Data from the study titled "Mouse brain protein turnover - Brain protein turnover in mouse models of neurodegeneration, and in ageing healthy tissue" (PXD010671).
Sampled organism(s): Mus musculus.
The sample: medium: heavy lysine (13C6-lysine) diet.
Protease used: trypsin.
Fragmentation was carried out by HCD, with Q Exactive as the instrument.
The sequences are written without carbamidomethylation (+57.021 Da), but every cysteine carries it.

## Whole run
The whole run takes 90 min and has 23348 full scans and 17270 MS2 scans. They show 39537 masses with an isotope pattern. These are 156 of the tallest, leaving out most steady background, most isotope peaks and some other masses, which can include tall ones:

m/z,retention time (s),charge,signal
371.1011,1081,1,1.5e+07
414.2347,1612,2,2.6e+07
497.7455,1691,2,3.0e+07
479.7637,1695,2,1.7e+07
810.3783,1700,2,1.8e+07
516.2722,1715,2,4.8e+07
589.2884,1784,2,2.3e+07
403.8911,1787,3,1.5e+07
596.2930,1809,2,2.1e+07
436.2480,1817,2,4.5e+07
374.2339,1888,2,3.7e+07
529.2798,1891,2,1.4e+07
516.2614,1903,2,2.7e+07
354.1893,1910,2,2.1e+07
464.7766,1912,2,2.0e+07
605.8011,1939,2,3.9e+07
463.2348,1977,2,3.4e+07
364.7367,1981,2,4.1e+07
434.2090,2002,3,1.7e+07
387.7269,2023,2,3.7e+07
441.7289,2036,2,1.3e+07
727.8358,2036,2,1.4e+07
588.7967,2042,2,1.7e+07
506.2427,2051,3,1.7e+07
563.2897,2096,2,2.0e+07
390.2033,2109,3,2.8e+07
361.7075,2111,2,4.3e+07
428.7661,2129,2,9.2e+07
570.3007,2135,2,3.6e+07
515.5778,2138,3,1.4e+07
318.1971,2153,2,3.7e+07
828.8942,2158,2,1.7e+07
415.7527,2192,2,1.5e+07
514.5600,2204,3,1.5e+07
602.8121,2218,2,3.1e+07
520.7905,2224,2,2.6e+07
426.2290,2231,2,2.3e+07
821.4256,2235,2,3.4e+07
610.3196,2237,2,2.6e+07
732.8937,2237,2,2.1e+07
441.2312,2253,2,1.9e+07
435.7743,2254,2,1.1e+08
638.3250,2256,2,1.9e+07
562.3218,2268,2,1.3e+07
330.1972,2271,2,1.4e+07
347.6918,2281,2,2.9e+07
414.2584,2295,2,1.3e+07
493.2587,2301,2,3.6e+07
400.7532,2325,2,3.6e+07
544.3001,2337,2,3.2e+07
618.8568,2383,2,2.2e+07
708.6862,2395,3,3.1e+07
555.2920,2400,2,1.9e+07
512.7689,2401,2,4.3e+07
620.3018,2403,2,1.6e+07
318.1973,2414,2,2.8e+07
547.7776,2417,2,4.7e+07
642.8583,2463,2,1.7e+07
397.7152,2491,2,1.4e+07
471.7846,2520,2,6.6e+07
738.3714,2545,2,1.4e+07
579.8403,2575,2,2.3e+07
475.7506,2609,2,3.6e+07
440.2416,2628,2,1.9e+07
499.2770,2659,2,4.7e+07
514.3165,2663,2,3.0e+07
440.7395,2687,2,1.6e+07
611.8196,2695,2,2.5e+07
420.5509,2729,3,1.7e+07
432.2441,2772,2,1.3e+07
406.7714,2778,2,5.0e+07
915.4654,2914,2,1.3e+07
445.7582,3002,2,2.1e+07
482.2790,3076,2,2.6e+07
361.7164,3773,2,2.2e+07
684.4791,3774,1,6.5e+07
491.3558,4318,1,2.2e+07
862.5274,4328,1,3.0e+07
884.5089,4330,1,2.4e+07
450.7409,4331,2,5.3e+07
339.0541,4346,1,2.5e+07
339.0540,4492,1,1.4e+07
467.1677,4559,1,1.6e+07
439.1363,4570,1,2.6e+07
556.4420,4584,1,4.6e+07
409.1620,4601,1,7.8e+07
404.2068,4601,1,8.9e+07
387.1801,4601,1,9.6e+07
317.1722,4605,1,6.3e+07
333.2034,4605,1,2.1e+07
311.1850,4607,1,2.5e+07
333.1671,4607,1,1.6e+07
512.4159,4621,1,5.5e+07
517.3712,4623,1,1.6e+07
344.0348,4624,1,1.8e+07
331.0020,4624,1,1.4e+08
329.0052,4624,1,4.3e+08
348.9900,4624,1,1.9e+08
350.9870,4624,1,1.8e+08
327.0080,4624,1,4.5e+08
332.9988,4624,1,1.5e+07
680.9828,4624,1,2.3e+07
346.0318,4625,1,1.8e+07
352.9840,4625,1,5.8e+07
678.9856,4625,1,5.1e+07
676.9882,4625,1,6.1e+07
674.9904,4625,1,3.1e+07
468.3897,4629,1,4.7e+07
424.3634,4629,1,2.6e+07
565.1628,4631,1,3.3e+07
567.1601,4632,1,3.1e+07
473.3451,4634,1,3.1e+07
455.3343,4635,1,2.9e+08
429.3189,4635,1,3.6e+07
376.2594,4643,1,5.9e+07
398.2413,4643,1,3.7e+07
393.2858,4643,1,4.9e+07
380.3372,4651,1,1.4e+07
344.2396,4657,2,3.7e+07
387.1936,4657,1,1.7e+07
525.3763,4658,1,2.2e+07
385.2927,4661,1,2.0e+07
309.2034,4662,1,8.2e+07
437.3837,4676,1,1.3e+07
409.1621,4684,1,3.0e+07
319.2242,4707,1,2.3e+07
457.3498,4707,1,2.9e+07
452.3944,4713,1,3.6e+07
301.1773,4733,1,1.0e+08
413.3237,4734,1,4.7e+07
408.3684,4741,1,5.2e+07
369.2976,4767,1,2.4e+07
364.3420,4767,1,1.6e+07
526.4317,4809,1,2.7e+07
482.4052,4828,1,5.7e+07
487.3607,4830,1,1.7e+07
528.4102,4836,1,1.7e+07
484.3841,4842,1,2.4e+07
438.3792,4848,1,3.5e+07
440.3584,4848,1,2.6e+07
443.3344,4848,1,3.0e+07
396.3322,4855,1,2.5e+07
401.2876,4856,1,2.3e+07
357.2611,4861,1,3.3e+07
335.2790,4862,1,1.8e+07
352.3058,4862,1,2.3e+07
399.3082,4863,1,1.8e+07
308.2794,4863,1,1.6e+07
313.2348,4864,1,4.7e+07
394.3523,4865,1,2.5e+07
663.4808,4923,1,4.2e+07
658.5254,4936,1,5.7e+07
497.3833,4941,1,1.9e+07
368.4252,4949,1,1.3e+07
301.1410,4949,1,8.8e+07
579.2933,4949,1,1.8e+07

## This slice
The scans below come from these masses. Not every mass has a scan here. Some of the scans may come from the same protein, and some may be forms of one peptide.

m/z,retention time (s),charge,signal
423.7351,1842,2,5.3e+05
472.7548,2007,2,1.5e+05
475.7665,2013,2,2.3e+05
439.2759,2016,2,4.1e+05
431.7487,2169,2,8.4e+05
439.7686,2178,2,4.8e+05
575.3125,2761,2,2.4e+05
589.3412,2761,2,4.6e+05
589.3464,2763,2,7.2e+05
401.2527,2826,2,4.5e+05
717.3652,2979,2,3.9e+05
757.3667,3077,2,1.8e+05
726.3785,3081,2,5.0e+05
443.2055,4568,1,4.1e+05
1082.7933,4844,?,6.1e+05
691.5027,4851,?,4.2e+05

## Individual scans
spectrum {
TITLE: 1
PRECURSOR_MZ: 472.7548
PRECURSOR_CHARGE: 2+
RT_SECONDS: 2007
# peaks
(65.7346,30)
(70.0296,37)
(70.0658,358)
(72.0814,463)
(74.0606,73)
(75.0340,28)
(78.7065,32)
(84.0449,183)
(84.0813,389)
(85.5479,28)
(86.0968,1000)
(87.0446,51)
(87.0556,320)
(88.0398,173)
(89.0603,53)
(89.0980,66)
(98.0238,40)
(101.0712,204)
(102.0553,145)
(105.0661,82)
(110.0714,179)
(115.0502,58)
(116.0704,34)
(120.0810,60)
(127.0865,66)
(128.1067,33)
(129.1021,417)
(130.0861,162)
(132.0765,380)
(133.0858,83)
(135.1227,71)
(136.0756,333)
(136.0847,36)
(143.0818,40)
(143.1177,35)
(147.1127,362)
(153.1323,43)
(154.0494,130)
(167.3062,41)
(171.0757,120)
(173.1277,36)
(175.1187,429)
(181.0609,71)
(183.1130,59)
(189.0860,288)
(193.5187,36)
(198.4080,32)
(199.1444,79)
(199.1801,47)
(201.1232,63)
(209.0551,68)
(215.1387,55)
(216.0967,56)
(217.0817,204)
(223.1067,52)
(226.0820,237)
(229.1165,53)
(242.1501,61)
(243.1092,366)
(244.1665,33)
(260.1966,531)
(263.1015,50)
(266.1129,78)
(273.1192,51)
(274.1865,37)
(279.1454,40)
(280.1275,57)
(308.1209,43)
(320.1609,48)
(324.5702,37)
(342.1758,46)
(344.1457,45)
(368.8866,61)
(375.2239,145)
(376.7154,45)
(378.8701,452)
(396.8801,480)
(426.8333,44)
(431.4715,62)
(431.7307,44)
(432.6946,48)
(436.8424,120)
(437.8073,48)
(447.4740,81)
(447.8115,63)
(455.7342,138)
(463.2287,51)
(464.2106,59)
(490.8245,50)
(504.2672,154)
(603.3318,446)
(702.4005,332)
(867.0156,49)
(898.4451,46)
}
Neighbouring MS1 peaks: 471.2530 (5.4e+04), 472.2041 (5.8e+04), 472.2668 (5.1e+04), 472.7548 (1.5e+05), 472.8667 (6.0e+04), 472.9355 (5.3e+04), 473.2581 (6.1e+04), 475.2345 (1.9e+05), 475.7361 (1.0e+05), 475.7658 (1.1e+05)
ID: NQVVEDLK
P(correct): 0.99
Alternatives: none found
Protein: Disheveled-associated activator of morphogenesis 2 (Daam2, Q80U19)
Identified fragments:
86.0968	L/I immonium
260.1966	y2
72.0814	V immonium
603.3318	y5
129.1021	y1-H2O
84.0813	K-NH3 immonium
243.1092	b2
147.1127	y1
702.4005	y6
87.0556	a1
226.0820	b2-NH3
101.0712	Q immonium
84.0449	E-H2O immonium
88.0398	D immonium
130.0861	y1-NH3
504.2672	y4
102.0553	E immonium
375.2239	y3
342.1758	b3
344.1457	VED internal

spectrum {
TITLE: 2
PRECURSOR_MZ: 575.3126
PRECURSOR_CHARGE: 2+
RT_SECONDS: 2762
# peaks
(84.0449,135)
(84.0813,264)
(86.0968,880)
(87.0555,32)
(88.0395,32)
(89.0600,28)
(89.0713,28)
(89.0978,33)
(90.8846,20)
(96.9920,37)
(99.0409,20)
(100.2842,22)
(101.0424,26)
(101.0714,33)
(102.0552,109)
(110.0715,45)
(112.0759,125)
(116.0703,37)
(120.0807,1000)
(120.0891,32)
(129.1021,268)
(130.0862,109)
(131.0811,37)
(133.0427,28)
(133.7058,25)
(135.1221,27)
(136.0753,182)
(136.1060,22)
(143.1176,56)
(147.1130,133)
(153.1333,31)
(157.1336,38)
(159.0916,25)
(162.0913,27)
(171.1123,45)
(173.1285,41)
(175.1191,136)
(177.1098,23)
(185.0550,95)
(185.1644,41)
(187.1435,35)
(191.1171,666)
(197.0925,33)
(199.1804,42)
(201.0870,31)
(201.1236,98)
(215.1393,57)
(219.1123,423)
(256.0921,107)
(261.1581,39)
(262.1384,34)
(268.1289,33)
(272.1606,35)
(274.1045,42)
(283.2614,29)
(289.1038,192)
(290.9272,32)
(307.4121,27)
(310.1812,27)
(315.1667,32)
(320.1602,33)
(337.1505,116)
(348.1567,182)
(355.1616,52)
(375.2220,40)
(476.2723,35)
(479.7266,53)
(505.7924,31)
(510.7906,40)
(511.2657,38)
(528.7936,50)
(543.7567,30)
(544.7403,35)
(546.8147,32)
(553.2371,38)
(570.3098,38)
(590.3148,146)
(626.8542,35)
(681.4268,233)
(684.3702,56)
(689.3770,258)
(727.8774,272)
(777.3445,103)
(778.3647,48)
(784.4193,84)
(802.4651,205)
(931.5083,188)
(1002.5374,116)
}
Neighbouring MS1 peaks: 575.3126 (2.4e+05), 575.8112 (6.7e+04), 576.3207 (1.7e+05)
ID: FAEIVNTLDK
P(correct): 0.99
Alternatives: none found
Protein: Ephrin type-B receptor 1 (Ephb1, Q8CBF3)
Identified fragments:
120.0807	F immonium
86.0968	L/I immonium
191.1171	a2
219.1123	b2
129.1021	y1-H2O
84.0813	K-NH3 immonium
689.3770	y6
802.4651	y7
931.5083	y8
348.1567	b3
590.3148	y5
84.0449	E-H2O immonium
147.1130	y1
1002.5374	y9
130.0862	y1-NH3
102.0552	E immonium
215.1393	TL internal
375.2220	y3
187.1435	TL-CO internal
476.2723	y4
262.1384	y2
320.1602	a3
88.0395	D immonium
87.0555	N immonium
315.1667	VNT internal
201.0870	AE internal

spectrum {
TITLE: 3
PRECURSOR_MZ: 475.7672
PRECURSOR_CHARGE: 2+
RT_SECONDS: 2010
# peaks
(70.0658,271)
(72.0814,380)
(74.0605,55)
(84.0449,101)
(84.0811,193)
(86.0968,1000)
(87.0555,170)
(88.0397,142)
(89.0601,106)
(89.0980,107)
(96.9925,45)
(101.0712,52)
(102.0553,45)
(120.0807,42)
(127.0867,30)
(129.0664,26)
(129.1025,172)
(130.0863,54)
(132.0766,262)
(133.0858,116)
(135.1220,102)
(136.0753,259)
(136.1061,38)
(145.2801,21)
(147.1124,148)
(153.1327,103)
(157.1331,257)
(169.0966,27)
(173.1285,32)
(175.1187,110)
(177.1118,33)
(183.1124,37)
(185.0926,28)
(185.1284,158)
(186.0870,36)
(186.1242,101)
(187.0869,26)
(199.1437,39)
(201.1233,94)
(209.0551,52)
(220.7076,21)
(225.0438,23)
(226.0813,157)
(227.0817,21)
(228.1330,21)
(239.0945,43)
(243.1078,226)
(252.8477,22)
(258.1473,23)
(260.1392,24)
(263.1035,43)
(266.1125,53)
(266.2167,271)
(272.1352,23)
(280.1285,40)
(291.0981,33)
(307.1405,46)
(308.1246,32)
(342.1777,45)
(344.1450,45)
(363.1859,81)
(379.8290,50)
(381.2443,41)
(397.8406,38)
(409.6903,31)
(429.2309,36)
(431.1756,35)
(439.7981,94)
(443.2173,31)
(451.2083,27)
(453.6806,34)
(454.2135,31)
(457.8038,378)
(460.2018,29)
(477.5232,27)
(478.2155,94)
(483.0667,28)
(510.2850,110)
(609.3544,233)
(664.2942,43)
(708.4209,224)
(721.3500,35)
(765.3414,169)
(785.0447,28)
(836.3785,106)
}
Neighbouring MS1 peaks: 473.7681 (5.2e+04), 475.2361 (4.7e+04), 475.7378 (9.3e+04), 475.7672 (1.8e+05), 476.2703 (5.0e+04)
Compared with scan 1, the neutral mass is about 6.02 Da heavier. Recurring here: scan 1's b2 and b3. Shifted by that mass: scan 1's y1 to 153.1327, y2 to 266.2167, y3 to 381.2443, y4 to 510.2850, y5 to 609.3544.
ID: NQVVEDLK(+6)
P(correct): 0.99
Alternatives: none found
Protein: Disheveled-associated activator of morphogenesis 2 (Daam2, Q80U19)
Identified fragments:
86.0968	L/I immonium
72.0814	V immonium
266.2167	y2
609.3544	y5
243.1078	b2
708.4209	y6
87.0555	a1
226.0813	b2-NH3
88.0397	D immonium
510.2850	y4
153.1327	y1
135.1220	y1-H2O
84.0449	E-H2O immonium
101.0712	Q immonium
102.0553	E immonium
344.1450	VED internal
342.1777	b3
381.2443	y3
136.1061	y1-NH3

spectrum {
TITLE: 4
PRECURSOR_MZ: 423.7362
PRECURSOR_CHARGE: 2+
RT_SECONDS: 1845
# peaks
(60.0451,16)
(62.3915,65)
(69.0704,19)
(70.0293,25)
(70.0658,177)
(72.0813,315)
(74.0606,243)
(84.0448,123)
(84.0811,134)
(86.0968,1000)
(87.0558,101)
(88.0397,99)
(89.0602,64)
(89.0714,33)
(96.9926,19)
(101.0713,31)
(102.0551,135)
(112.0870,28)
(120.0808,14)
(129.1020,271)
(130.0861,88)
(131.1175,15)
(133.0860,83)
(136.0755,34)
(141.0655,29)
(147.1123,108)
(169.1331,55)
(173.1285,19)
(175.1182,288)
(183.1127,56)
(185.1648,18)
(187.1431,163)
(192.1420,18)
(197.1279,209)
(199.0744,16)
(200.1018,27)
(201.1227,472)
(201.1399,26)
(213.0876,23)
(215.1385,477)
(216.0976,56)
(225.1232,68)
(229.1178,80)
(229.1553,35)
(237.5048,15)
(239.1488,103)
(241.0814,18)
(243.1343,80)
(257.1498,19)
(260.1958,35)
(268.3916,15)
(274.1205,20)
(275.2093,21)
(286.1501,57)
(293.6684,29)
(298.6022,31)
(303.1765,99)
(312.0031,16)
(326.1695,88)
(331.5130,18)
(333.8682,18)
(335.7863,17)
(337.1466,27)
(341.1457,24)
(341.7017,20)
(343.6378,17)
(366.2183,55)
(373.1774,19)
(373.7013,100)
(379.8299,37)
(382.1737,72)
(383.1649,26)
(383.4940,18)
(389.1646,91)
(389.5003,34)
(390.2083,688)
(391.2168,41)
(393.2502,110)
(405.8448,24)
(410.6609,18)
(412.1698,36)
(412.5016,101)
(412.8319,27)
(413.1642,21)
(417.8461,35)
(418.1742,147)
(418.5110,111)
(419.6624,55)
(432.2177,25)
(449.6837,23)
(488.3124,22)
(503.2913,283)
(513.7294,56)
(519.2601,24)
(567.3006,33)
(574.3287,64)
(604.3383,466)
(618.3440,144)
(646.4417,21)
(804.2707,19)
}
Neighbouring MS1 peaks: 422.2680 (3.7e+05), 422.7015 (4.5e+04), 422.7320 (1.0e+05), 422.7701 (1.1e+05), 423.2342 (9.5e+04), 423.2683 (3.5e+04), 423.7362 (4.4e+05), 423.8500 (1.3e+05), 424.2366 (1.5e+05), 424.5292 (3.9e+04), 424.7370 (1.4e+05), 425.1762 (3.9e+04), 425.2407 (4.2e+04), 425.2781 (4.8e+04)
ID: ELTLSQR
P(correct): 0.95
Alternatives: none found
Protein: Disheveled-associated activator of morphogenesis 2 (Daam2, Q80U19)
Identified fragments:
86.0968	L/I immonium
390.2083	y3
215.1385	a2
201.1227	LS internal
604.3383	y5
175.1182	y1
503.2913	y4
74.0606	T immonium
102.0551	a1
84.0448	E-H2O immonium
303.1765	y2
326.1695	b3-H2O
243.1343	b2
225.1232	b2-H2O
286.1501	y2-NH3
216.0976	SQ internal
183.1127	LS-H2O internal
101.0713	Q immonium
293.6684	y5-H2O^2
112.0870	R-NH3 immonium
173.1285	LS-CO internal
373.1774	y3-NH3
60.0451	S immonium

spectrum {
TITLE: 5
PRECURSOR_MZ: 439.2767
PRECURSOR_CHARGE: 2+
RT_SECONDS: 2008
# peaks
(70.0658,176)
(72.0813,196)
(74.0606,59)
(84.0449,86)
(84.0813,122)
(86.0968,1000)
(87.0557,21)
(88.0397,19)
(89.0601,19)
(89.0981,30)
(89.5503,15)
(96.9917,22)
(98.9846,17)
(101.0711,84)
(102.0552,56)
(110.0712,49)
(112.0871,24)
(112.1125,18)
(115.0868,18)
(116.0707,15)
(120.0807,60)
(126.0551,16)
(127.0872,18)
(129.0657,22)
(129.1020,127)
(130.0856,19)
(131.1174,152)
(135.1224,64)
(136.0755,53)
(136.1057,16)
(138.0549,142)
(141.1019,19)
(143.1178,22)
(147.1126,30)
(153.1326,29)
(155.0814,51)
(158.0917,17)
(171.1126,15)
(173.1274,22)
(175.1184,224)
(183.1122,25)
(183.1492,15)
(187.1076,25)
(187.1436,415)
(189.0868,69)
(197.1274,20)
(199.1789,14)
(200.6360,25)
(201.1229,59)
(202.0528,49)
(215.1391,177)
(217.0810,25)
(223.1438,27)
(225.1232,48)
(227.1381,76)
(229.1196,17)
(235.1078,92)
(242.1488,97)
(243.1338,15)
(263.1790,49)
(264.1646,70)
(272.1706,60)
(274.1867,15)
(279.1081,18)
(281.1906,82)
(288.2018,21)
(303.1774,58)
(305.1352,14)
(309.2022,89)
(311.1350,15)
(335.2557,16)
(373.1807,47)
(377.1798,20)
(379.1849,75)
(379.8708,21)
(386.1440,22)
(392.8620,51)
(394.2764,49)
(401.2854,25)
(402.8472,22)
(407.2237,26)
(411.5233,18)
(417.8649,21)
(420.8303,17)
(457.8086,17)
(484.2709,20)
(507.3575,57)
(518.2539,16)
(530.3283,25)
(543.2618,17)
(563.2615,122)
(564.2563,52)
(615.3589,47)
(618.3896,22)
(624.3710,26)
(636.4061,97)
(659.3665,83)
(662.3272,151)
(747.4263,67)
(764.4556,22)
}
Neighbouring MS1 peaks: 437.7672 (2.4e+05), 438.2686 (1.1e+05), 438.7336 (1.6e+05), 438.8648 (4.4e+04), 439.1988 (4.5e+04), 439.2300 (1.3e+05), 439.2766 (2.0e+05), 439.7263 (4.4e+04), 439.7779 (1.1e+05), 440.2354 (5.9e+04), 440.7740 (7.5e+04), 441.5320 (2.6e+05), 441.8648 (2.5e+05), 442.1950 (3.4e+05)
ID: LQELIQK(+6)
P(correct): 0.95
Alternatives: none found
Protein: Importin-5 (Ipo5, Q8BKC5) (or a close relative)
Identified fragments:
86.0968	L/I immonium
636.4061	y5
242.1488	b2
84.0449	E-H2O immonium
101.0711	Q immonium
281.1906	y2
264.1646	y2-NH3
747.4263	y6-NH3
135.1224	y1-H2O
507.3575	y4
102.0552	E immonium
263.1790	y2-H2O
394.2764	y3
225.1232	b2-NH3
153.1326	y1
618.3896	y5-H2O
764.4556	y6
484.2709	b4
136.1057	y1-NH3

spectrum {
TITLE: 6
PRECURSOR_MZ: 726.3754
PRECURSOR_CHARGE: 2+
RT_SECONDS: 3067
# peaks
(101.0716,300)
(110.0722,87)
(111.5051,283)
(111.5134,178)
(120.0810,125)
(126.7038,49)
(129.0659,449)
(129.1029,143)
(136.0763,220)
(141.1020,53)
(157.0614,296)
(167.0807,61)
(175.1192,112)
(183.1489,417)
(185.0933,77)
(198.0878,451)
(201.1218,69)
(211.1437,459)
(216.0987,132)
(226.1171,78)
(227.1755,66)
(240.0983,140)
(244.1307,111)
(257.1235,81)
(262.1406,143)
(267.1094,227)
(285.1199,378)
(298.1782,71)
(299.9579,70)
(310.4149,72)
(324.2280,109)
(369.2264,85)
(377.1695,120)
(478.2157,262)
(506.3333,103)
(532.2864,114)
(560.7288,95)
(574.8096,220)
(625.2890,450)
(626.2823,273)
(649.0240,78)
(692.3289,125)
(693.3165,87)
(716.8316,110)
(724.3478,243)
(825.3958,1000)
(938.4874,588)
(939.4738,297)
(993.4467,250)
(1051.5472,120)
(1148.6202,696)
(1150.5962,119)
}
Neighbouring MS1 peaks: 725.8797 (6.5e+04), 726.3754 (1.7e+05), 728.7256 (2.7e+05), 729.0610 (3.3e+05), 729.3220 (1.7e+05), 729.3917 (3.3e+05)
ID: GASSPLITVFTDDK as its M+1 isotope
P(correct): 0.90
Alternatives: LSPGHADFILPER (prob. 0.05)
Identified fragments for the leading candidate:
825.3958	y7
1148.6202	y10
938.4874	y8
211.1437	PL internal
198.0878	b3-H2O
625.2890	y5
129.0659	b2
183.1489	PL-CO internal
285.1199	b4-H2O
101.0716	a2
478.2157	y4
724.3478	y6
574.8096	y10^2
262.1406	y2
129.1029	y1-H2O
216.0987	b3
120.0810	F immonium
377.1695	y3
1051.5472	y9
244.1307	y2-H2O
324.2280	PLI internal
185.0933	SP internal
298.1782	SPL internal
201.1218	TV internal
227.1755	LI internal
167.0807	SP-H2O internal

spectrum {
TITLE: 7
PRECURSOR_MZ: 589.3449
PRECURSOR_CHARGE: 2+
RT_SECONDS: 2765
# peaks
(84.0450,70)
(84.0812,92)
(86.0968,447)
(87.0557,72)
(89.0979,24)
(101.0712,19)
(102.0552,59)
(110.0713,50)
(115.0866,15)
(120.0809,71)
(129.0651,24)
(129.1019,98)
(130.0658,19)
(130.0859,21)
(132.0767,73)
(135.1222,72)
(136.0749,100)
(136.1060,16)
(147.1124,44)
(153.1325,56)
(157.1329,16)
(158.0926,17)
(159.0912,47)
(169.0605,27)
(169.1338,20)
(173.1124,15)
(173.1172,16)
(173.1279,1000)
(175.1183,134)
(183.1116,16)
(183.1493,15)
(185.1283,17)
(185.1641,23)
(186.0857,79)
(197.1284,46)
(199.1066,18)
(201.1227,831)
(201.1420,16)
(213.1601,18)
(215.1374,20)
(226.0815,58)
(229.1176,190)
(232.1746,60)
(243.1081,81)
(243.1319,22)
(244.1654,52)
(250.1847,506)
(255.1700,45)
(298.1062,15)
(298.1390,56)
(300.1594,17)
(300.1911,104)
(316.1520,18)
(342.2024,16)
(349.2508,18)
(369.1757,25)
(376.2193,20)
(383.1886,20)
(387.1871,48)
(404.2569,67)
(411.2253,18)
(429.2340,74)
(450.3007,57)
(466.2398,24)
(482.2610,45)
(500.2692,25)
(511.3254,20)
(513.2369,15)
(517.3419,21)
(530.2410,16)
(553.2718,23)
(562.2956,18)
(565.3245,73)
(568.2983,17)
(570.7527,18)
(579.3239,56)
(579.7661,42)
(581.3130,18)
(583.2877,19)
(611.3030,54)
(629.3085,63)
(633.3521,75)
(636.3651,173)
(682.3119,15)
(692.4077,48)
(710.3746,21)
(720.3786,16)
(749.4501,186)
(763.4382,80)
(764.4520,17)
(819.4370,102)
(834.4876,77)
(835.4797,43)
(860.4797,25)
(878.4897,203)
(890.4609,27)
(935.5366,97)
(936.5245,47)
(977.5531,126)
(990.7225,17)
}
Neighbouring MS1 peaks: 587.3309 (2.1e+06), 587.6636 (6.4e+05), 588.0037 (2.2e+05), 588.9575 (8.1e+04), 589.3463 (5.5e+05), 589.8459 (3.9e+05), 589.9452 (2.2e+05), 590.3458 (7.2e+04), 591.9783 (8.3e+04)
ID: SLVEIADTVPK(+6)
P(correct): 0.99
Alternatives: none found
Protein: Importin-5 (Ipo5, Q8BKC5) (or a close relative)
Identified fragments:
173.1279	a2
201.1227	b2
250.1847	y2
86.0968	L/I immonium
878.4897	y8
229.1176	VE internal
749.4501	y7
636.3651	y6
977.5531	y9
300.1911	b3
429.2340	b4
565.3245	y5
135.1222	y1-H2O
84.0450	E-H2O immonium
232.1746	y2-H2O
102.0552	E immonium
450.3007	y4
153.1325	y1
298.1390	DTV-H2O internal
387.1871	ADTV internal
197.1284	VP internal
860.4797	y8-H2O
185.1641	LV-CO internal
243.1319	EI internal
710.3746	b7-H2O
215.1374	EI-CO internal
169.1338	VP-CO internal
316.1520	DTV internal
411.2253	b4-H2O
349.2508	y3
213.1601	LV internal
185.1283	IA internal
342.2024	LVE internal
136.1060	y1-NH3
157.1329	IA-CO internal
183.1116	b2-H2O

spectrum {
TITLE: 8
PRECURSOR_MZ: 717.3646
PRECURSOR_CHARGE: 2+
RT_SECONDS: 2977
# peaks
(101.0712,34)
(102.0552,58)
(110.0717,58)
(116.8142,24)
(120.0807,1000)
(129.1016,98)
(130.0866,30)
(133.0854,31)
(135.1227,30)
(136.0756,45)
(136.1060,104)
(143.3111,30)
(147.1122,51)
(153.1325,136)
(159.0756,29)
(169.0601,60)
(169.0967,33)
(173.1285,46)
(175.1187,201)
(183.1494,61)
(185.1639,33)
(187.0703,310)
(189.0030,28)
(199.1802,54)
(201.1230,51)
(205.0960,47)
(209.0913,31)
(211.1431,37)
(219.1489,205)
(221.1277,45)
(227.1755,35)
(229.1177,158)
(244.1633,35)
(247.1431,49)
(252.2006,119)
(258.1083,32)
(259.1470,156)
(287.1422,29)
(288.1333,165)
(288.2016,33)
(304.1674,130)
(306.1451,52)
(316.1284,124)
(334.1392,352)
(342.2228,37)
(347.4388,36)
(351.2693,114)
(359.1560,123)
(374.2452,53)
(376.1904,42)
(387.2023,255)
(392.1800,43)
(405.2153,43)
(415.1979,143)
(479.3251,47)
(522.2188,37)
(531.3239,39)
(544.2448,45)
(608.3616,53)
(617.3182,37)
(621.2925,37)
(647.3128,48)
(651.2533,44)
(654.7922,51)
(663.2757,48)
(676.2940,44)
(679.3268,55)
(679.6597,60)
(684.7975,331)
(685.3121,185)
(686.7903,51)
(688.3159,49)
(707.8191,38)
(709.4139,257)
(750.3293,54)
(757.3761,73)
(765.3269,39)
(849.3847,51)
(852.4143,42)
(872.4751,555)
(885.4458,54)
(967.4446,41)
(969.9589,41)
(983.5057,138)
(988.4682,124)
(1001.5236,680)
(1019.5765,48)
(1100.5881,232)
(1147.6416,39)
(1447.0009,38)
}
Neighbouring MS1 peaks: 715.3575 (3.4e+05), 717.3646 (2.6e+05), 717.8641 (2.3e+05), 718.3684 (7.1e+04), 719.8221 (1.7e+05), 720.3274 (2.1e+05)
ID: EGFVEYTEQVVK(+6)
P(correct): 0.99
Alternatives: none found
Protein: Importin-5 (Ipo5, Q8BKC5) (or a close relative)
Identified fragments:
120.0807	F immonium
1001.5236	y8
872.4751	y7
334.1392	b3
187.0703	b2
709.4139	y6
1100.5881	y9
219.1489	FV-CO internal
229.1177	VE internal
415.1979	b4-H2O
983.5057	y8-H2O
153.1325	y1
316.1284	b3-H2O
359.1560	TEQ internal
252.2006	y2
351.2693	y3
136.1060	y1-NH3
169.0601	b2-H2O
102.0552	a1
608.3616	y5
306.1451	a3
201.1230	VE-CO internal
247.1431	FV internal
479.3251	y4
205.0960	GF internal
136.0756	Y immonium
544.2448	b5-H2O
392.1800	VEY internal
522.2188	YTEQ internal
101.0712	Q immonium
258.1083	EQ internal
135.1227	y1-H2O
159.0756	a2

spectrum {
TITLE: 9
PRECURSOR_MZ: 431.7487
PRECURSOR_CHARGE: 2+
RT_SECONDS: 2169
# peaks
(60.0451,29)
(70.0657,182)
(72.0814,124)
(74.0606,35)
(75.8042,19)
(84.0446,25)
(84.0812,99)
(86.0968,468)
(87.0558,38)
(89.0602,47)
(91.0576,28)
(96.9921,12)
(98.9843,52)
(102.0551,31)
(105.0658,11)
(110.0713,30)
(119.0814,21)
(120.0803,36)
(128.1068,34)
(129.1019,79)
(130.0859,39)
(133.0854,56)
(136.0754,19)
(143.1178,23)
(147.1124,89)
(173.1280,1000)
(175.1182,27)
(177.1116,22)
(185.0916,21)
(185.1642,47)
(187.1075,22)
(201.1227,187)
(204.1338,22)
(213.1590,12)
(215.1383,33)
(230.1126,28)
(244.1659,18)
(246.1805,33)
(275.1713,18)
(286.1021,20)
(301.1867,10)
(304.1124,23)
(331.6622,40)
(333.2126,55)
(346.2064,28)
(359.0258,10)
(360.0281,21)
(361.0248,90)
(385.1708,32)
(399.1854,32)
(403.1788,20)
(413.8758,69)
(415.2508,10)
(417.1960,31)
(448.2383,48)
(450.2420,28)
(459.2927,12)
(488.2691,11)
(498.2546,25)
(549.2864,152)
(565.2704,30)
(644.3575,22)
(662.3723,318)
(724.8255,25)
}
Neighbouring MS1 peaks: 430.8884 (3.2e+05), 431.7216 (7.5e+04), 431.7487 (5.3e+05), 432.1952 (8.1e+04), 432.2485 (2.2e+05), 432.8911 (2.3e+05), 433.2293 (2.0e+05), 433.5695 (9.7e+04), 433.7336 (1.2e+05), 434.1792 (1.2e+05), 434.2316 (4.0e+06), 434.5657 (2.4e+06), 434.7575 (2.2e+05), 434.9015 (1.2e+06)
ID: SIITDSVK
P(correct): 0.99
Alternatives: none found
Protein: Importin-9 (Ipo9, Q91YE6)
Identified fragments:
173.1280	a2
86.0968	L/I immonium
662.3723	y6
201.1227	b2
549.2864	y5
72.0814	V immonium
84.0812	K-NH3 immonium
147.1124	y1
129.1019	y1-H2O
333.2126	y3
448.2383	y4
130.0859	y1-NH3
74.0606	T immonium
246.1805	y2
215.1383	IT internal
417.1960	ITDS internal
60.0451	a1
304.1124	TDS internal
644.3575	y6-H2O
187.1075	SV internal
286.1021	TDS-H2O internal
403.1788	TDSV internal
415.2508	b4

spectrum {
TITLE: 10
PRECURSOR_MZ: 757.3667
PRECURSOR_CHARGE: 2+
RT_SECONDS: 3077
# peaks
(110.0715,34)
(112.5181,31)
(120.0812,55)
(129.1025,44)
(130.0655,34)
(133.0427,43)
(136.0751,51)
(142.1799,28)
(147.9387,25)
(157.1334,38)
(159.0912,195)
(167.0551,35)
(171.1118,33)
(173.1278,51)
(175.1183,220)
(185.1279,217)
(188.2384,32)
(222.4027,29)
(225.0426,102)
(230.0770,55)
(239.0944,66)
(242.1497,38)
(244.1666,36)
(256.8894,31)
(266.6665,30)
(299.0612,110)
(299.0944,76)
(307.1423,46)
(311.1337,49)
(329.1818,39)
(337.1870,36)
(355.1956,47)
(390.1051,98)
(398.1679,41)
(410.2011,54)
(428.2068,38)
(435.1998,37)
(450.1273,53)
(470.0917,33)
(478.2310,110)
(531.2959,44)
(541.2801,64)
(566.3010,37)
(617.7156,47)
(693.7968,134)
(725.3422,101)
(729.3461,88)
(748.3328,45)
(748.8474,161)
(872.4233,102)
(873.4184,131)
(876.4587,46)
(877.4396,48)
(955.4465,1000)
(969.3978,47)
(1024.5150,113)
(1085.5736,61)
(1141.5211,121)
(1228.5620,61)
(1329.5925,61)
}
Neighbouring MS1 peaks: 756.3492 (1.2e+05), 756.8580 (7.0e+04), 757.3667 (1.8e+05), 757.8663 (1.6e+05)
ID: LATSWPEYYIDR
P(correct): 0.99
Alternatives: none found
Protein: Disheveled-associated activator of morphogenesis 2 (Daam2, Q80U19)
Identified fragments:
955.4465	y7
175.1183	y1
185.1279	b2
159.0912	W immonium
748.8474	precursor-NH3^2
1141.5211	y8
478.2310	y7^2
729.3461	y5
541.2801	b5-H2O
1329.5925	y10
1228.5620	y9
136.0751	Y immonium
355.1956	b4-H2O
157.1334	a2
566.3010	y4

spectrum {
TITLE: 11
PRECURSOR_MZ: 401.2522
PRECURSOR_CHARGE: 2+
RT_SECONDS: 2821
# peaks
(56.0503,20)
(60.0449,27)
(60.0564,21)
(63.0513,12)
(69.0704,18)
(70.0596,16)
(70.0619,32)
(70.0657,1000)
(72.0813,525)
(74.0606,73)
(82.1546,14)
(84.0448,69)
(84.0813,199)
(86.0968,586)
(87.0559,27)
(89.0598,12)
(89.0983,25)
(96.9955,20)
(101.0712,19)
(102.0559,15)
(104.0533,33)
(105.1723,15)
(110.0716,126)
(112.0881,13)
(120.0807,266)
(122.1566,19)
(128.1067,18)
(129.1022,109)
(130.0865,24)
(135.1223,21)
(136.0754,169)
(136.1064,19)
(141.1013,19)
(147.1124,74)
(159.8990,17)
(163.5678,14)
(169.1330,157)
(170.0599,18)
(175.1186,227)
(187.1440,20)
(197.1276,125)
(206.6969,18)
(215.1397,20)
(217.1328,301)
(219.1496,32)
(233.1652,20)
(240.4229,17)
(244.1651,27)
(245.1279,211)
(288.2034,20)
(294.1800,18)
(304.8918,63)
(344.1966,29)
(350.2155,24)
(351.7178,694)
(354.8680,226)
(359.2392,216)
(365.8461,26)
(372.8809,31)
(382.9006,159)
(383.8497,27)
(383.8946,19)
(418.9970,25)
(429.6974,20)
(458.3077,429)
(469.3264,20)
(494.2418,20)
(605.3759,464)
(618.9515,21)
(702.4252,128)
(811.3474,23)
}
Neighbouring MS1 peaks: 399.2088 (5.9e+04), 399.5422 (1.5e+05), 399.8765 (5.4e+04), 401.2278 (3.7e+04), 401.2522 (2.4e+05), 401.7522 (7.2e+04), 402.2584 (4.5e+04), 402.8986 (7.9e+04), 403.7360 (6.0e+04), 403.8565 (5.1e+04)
ID: VPFVAIR
P(correct): 0.99
Alternatives: none found
Protein: VPS10 domain-containing receptor SorCS3 (Sorcs3, Q8VI51)
Identified fragments:
70.0657	P immonium
351.7178	y6^2
86.0968	L/I immonium
72.0813	V immonium
605.3759	y5
458.3077	y4
217.1328	PF-CO internal
120.0807	F immonium
175.1186	y1
359.2392	y3
245.1279	PF internal
169.1330	a2
702.4252	y6
197.1276	b2
344.1966	b3
288.2034	y2
112.0881	R-NH3 immonium

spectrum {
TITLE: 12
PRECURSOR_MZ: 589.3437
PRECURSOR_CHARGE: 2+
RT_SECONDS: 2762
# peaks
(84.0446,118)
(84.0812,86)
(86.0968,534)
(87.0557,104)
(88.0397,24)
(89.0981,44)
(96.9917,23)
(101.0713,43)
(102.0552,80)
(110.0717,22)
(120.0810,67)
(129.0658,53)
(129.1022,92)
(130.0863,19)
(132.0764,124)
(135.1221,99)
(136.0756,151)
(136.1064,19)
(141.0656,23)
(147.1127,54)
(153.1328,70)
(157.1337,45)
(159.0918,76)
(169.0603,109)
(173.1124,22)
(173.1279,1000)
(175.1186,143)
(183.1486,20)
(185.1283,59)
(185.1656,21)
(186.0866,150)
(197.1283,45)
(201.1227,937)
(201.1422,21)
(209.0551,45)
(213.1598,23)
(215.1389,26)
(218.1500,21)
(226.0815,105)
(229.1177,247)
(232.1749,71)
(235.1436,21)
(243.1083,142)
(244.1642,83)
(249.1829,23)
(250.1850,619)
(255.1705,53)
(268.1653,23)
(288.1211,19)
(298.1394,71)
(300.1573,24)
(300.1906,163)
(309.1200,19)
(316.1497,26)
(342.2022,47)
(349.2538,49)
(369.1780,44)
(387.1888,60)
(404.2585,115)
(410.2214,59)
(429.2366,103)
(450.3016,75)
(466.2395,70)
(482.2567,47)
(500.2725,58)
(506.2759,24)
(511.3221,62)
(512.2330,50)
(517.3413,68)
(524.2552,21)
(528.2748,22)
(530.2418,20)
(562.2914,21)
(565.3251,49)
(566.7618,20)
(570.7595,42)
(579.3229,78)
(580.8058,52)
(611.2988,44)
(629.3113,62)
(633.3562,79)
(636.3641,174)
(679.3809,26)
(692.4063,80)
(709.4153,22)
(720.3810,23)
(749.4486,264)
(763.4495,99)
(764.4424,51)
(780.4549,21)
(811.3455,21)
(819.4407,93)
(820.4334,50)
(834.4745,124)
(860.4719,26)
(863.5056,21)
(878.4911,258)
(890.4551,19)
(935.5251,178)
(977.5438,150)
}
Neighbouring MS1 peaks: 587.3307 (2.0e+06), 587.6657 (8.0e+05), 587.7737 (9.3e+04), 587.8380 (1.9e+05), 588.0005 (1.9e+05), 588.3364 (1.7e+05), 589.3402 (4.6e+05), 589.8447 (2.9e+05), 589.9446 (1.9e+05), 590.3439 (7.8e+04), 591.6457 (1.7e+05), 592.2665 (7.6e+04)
The same precursor as scan 7 and at about the same time. Recurring here: scan 7's y1, y2, y3, y4, y5, y6, y7 and y8.
ID: SLVEIADTVPK(+6)
P(correct): 0.99
Alternatives: none found
Protein: Importin-5 (Ipo5, Q8BKC5) (or a close relative)
Identified fragments:
173.1279	a2
201.1227	b2
250.1850	y2
86.0968	L/I immonium
749.4486	y7
878.4911	y8
229.1177	VE internal
636.3641	y6
300.1906	b3
84.0446	E-H2O immonium
429.2366	b4
135.1221	y1-H2O
102.0552	E immonium
450.3016	y4
232.1749	y2-H2O
298.1394	DTV-H2O internal
153.1328	y1
387.1888	ADTV internal
185.1283	IA internal
565.3251	y5
349.2538	y3
342.2022	LVE internal
157.1337	IA-CO internal
197.1283	VP internal
316.1497	DTV internal
860.4719	y8-H2O
300.1573	IAD internal
88.0397	D immonium
213.1598	LV internal
185.1656	LV-CO internal
288.1211	ADT internal
136.1064	y1-NH3

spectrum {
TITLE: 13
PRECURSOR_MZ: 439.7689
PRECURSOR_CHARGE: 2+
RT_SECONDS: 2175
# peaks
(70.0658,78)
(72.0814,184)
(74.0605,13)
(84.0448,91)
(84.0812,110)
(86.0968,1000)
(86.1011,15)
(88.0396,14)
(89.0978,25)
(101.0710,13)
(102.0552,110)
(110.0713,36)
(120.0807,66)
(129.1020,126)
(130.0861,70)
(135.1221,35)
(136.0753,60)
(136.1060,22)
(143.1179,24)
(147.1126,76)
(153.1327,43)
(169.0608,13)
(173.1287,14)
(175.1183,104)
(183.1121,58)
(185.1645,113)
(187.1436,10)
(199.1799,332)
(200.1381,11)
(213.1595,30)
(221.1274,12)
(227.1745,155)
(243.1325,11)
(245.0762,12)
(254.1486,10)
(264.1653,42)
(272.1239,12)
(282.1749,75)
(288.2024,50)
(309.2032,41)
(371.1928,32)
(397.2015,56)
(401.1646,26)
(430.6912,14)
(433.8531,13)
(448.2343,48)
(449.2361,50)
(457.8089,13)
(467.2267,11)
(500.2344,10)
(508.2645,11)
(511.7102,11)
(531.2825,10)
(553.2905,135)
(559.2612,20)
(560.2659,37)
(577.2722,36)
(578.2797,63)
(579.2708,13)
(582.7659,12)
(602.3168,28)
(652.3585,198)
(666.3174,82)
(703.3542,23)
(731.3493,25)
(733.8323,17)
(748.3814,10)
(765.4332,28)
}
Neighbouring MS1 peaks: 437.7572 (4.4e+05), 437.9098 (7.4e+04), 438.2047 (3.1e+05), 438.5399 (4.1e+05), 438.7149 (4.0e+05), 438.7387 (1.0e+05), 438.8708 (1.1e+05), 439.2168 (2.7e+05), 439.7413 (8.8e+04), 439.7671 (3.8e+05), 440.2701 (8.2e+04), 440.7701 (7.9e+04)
ID: LLVGVDEK(+6)
P(correct): 0.99
Alternatives: none found
Protein: ATP-citrate synthase (Acly, Q91V92)
Identified fragments:
86.0968	L/I immonium
199.1799	a2
652.3585	y6
72.0814	V immonium
227.1745	b2
553.2905	y5
185.1645	LV-CO internal
102.0552	E immonium
84.0448	E-H2O immonium
282.1749	y2
397.2015	y3
153.1327	y1
264.1653	y2-H2O
135.1221	y1-H2O
371.1928	VGVD internal
213.1595	LV internal
401.1646	GVDE internal
136.1060	y1-NH3
88.0396	D immonium
245.0762	DE internal
272.1239	GVD internal

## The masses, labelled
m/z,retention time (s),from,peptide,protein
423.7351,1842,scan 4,ELTLSQR,Daam2
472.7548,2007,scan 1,NQVVEDLK,Daam2
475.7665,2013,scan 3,NQVVEDLK(+6),Daam2
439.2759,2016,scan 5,LQELIQK(+6),Ipo5 (or a close relative)
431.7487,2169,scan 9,SIITDSVK,Ipo9
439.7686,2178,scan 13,LLVGVDEK(+6),Acly
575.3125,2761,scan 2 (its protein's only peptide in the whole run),FAEIVNTLDK,Ephb1 (rests on one peptide)
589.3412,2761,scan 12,SLVEIADTVPK(+6),Ipo5 (or a close relative)
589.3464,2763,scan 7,SLVEIADTVPK(+6),Ipo5 (or a close relative)
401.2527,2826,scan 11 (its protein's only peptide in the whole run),VPFVAIR,Sorcs3 (rests on one peptide)
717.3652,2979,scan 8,EGFVEYTEQVVK(+6),Ipo5 (or a close relative)
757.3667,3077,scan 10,LATSWPEYYIDR,Daam2
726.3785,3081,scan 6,GASSPLITVFTDDK as its M+1 isotope,-
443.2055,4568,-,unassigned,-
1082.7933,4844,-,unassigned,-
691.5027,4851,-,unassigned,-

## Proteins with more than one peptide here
- Scans 1, 3, 4 and 10: 3 peptides of Disheveled-associated activator of morphogenesis 2 (Daam2, Q80U19). These scans cover residues 94-105, 127-134 and 836-842 of its 1115 residues.
- Scans 5, 7, 8 and 12: 3 peptides of Importin-5 (Ipo5, Q8BKC5). These scans cover residues 239-249, 497-503 and 694-705 of its 1097 residues. Each could also come from a close relative.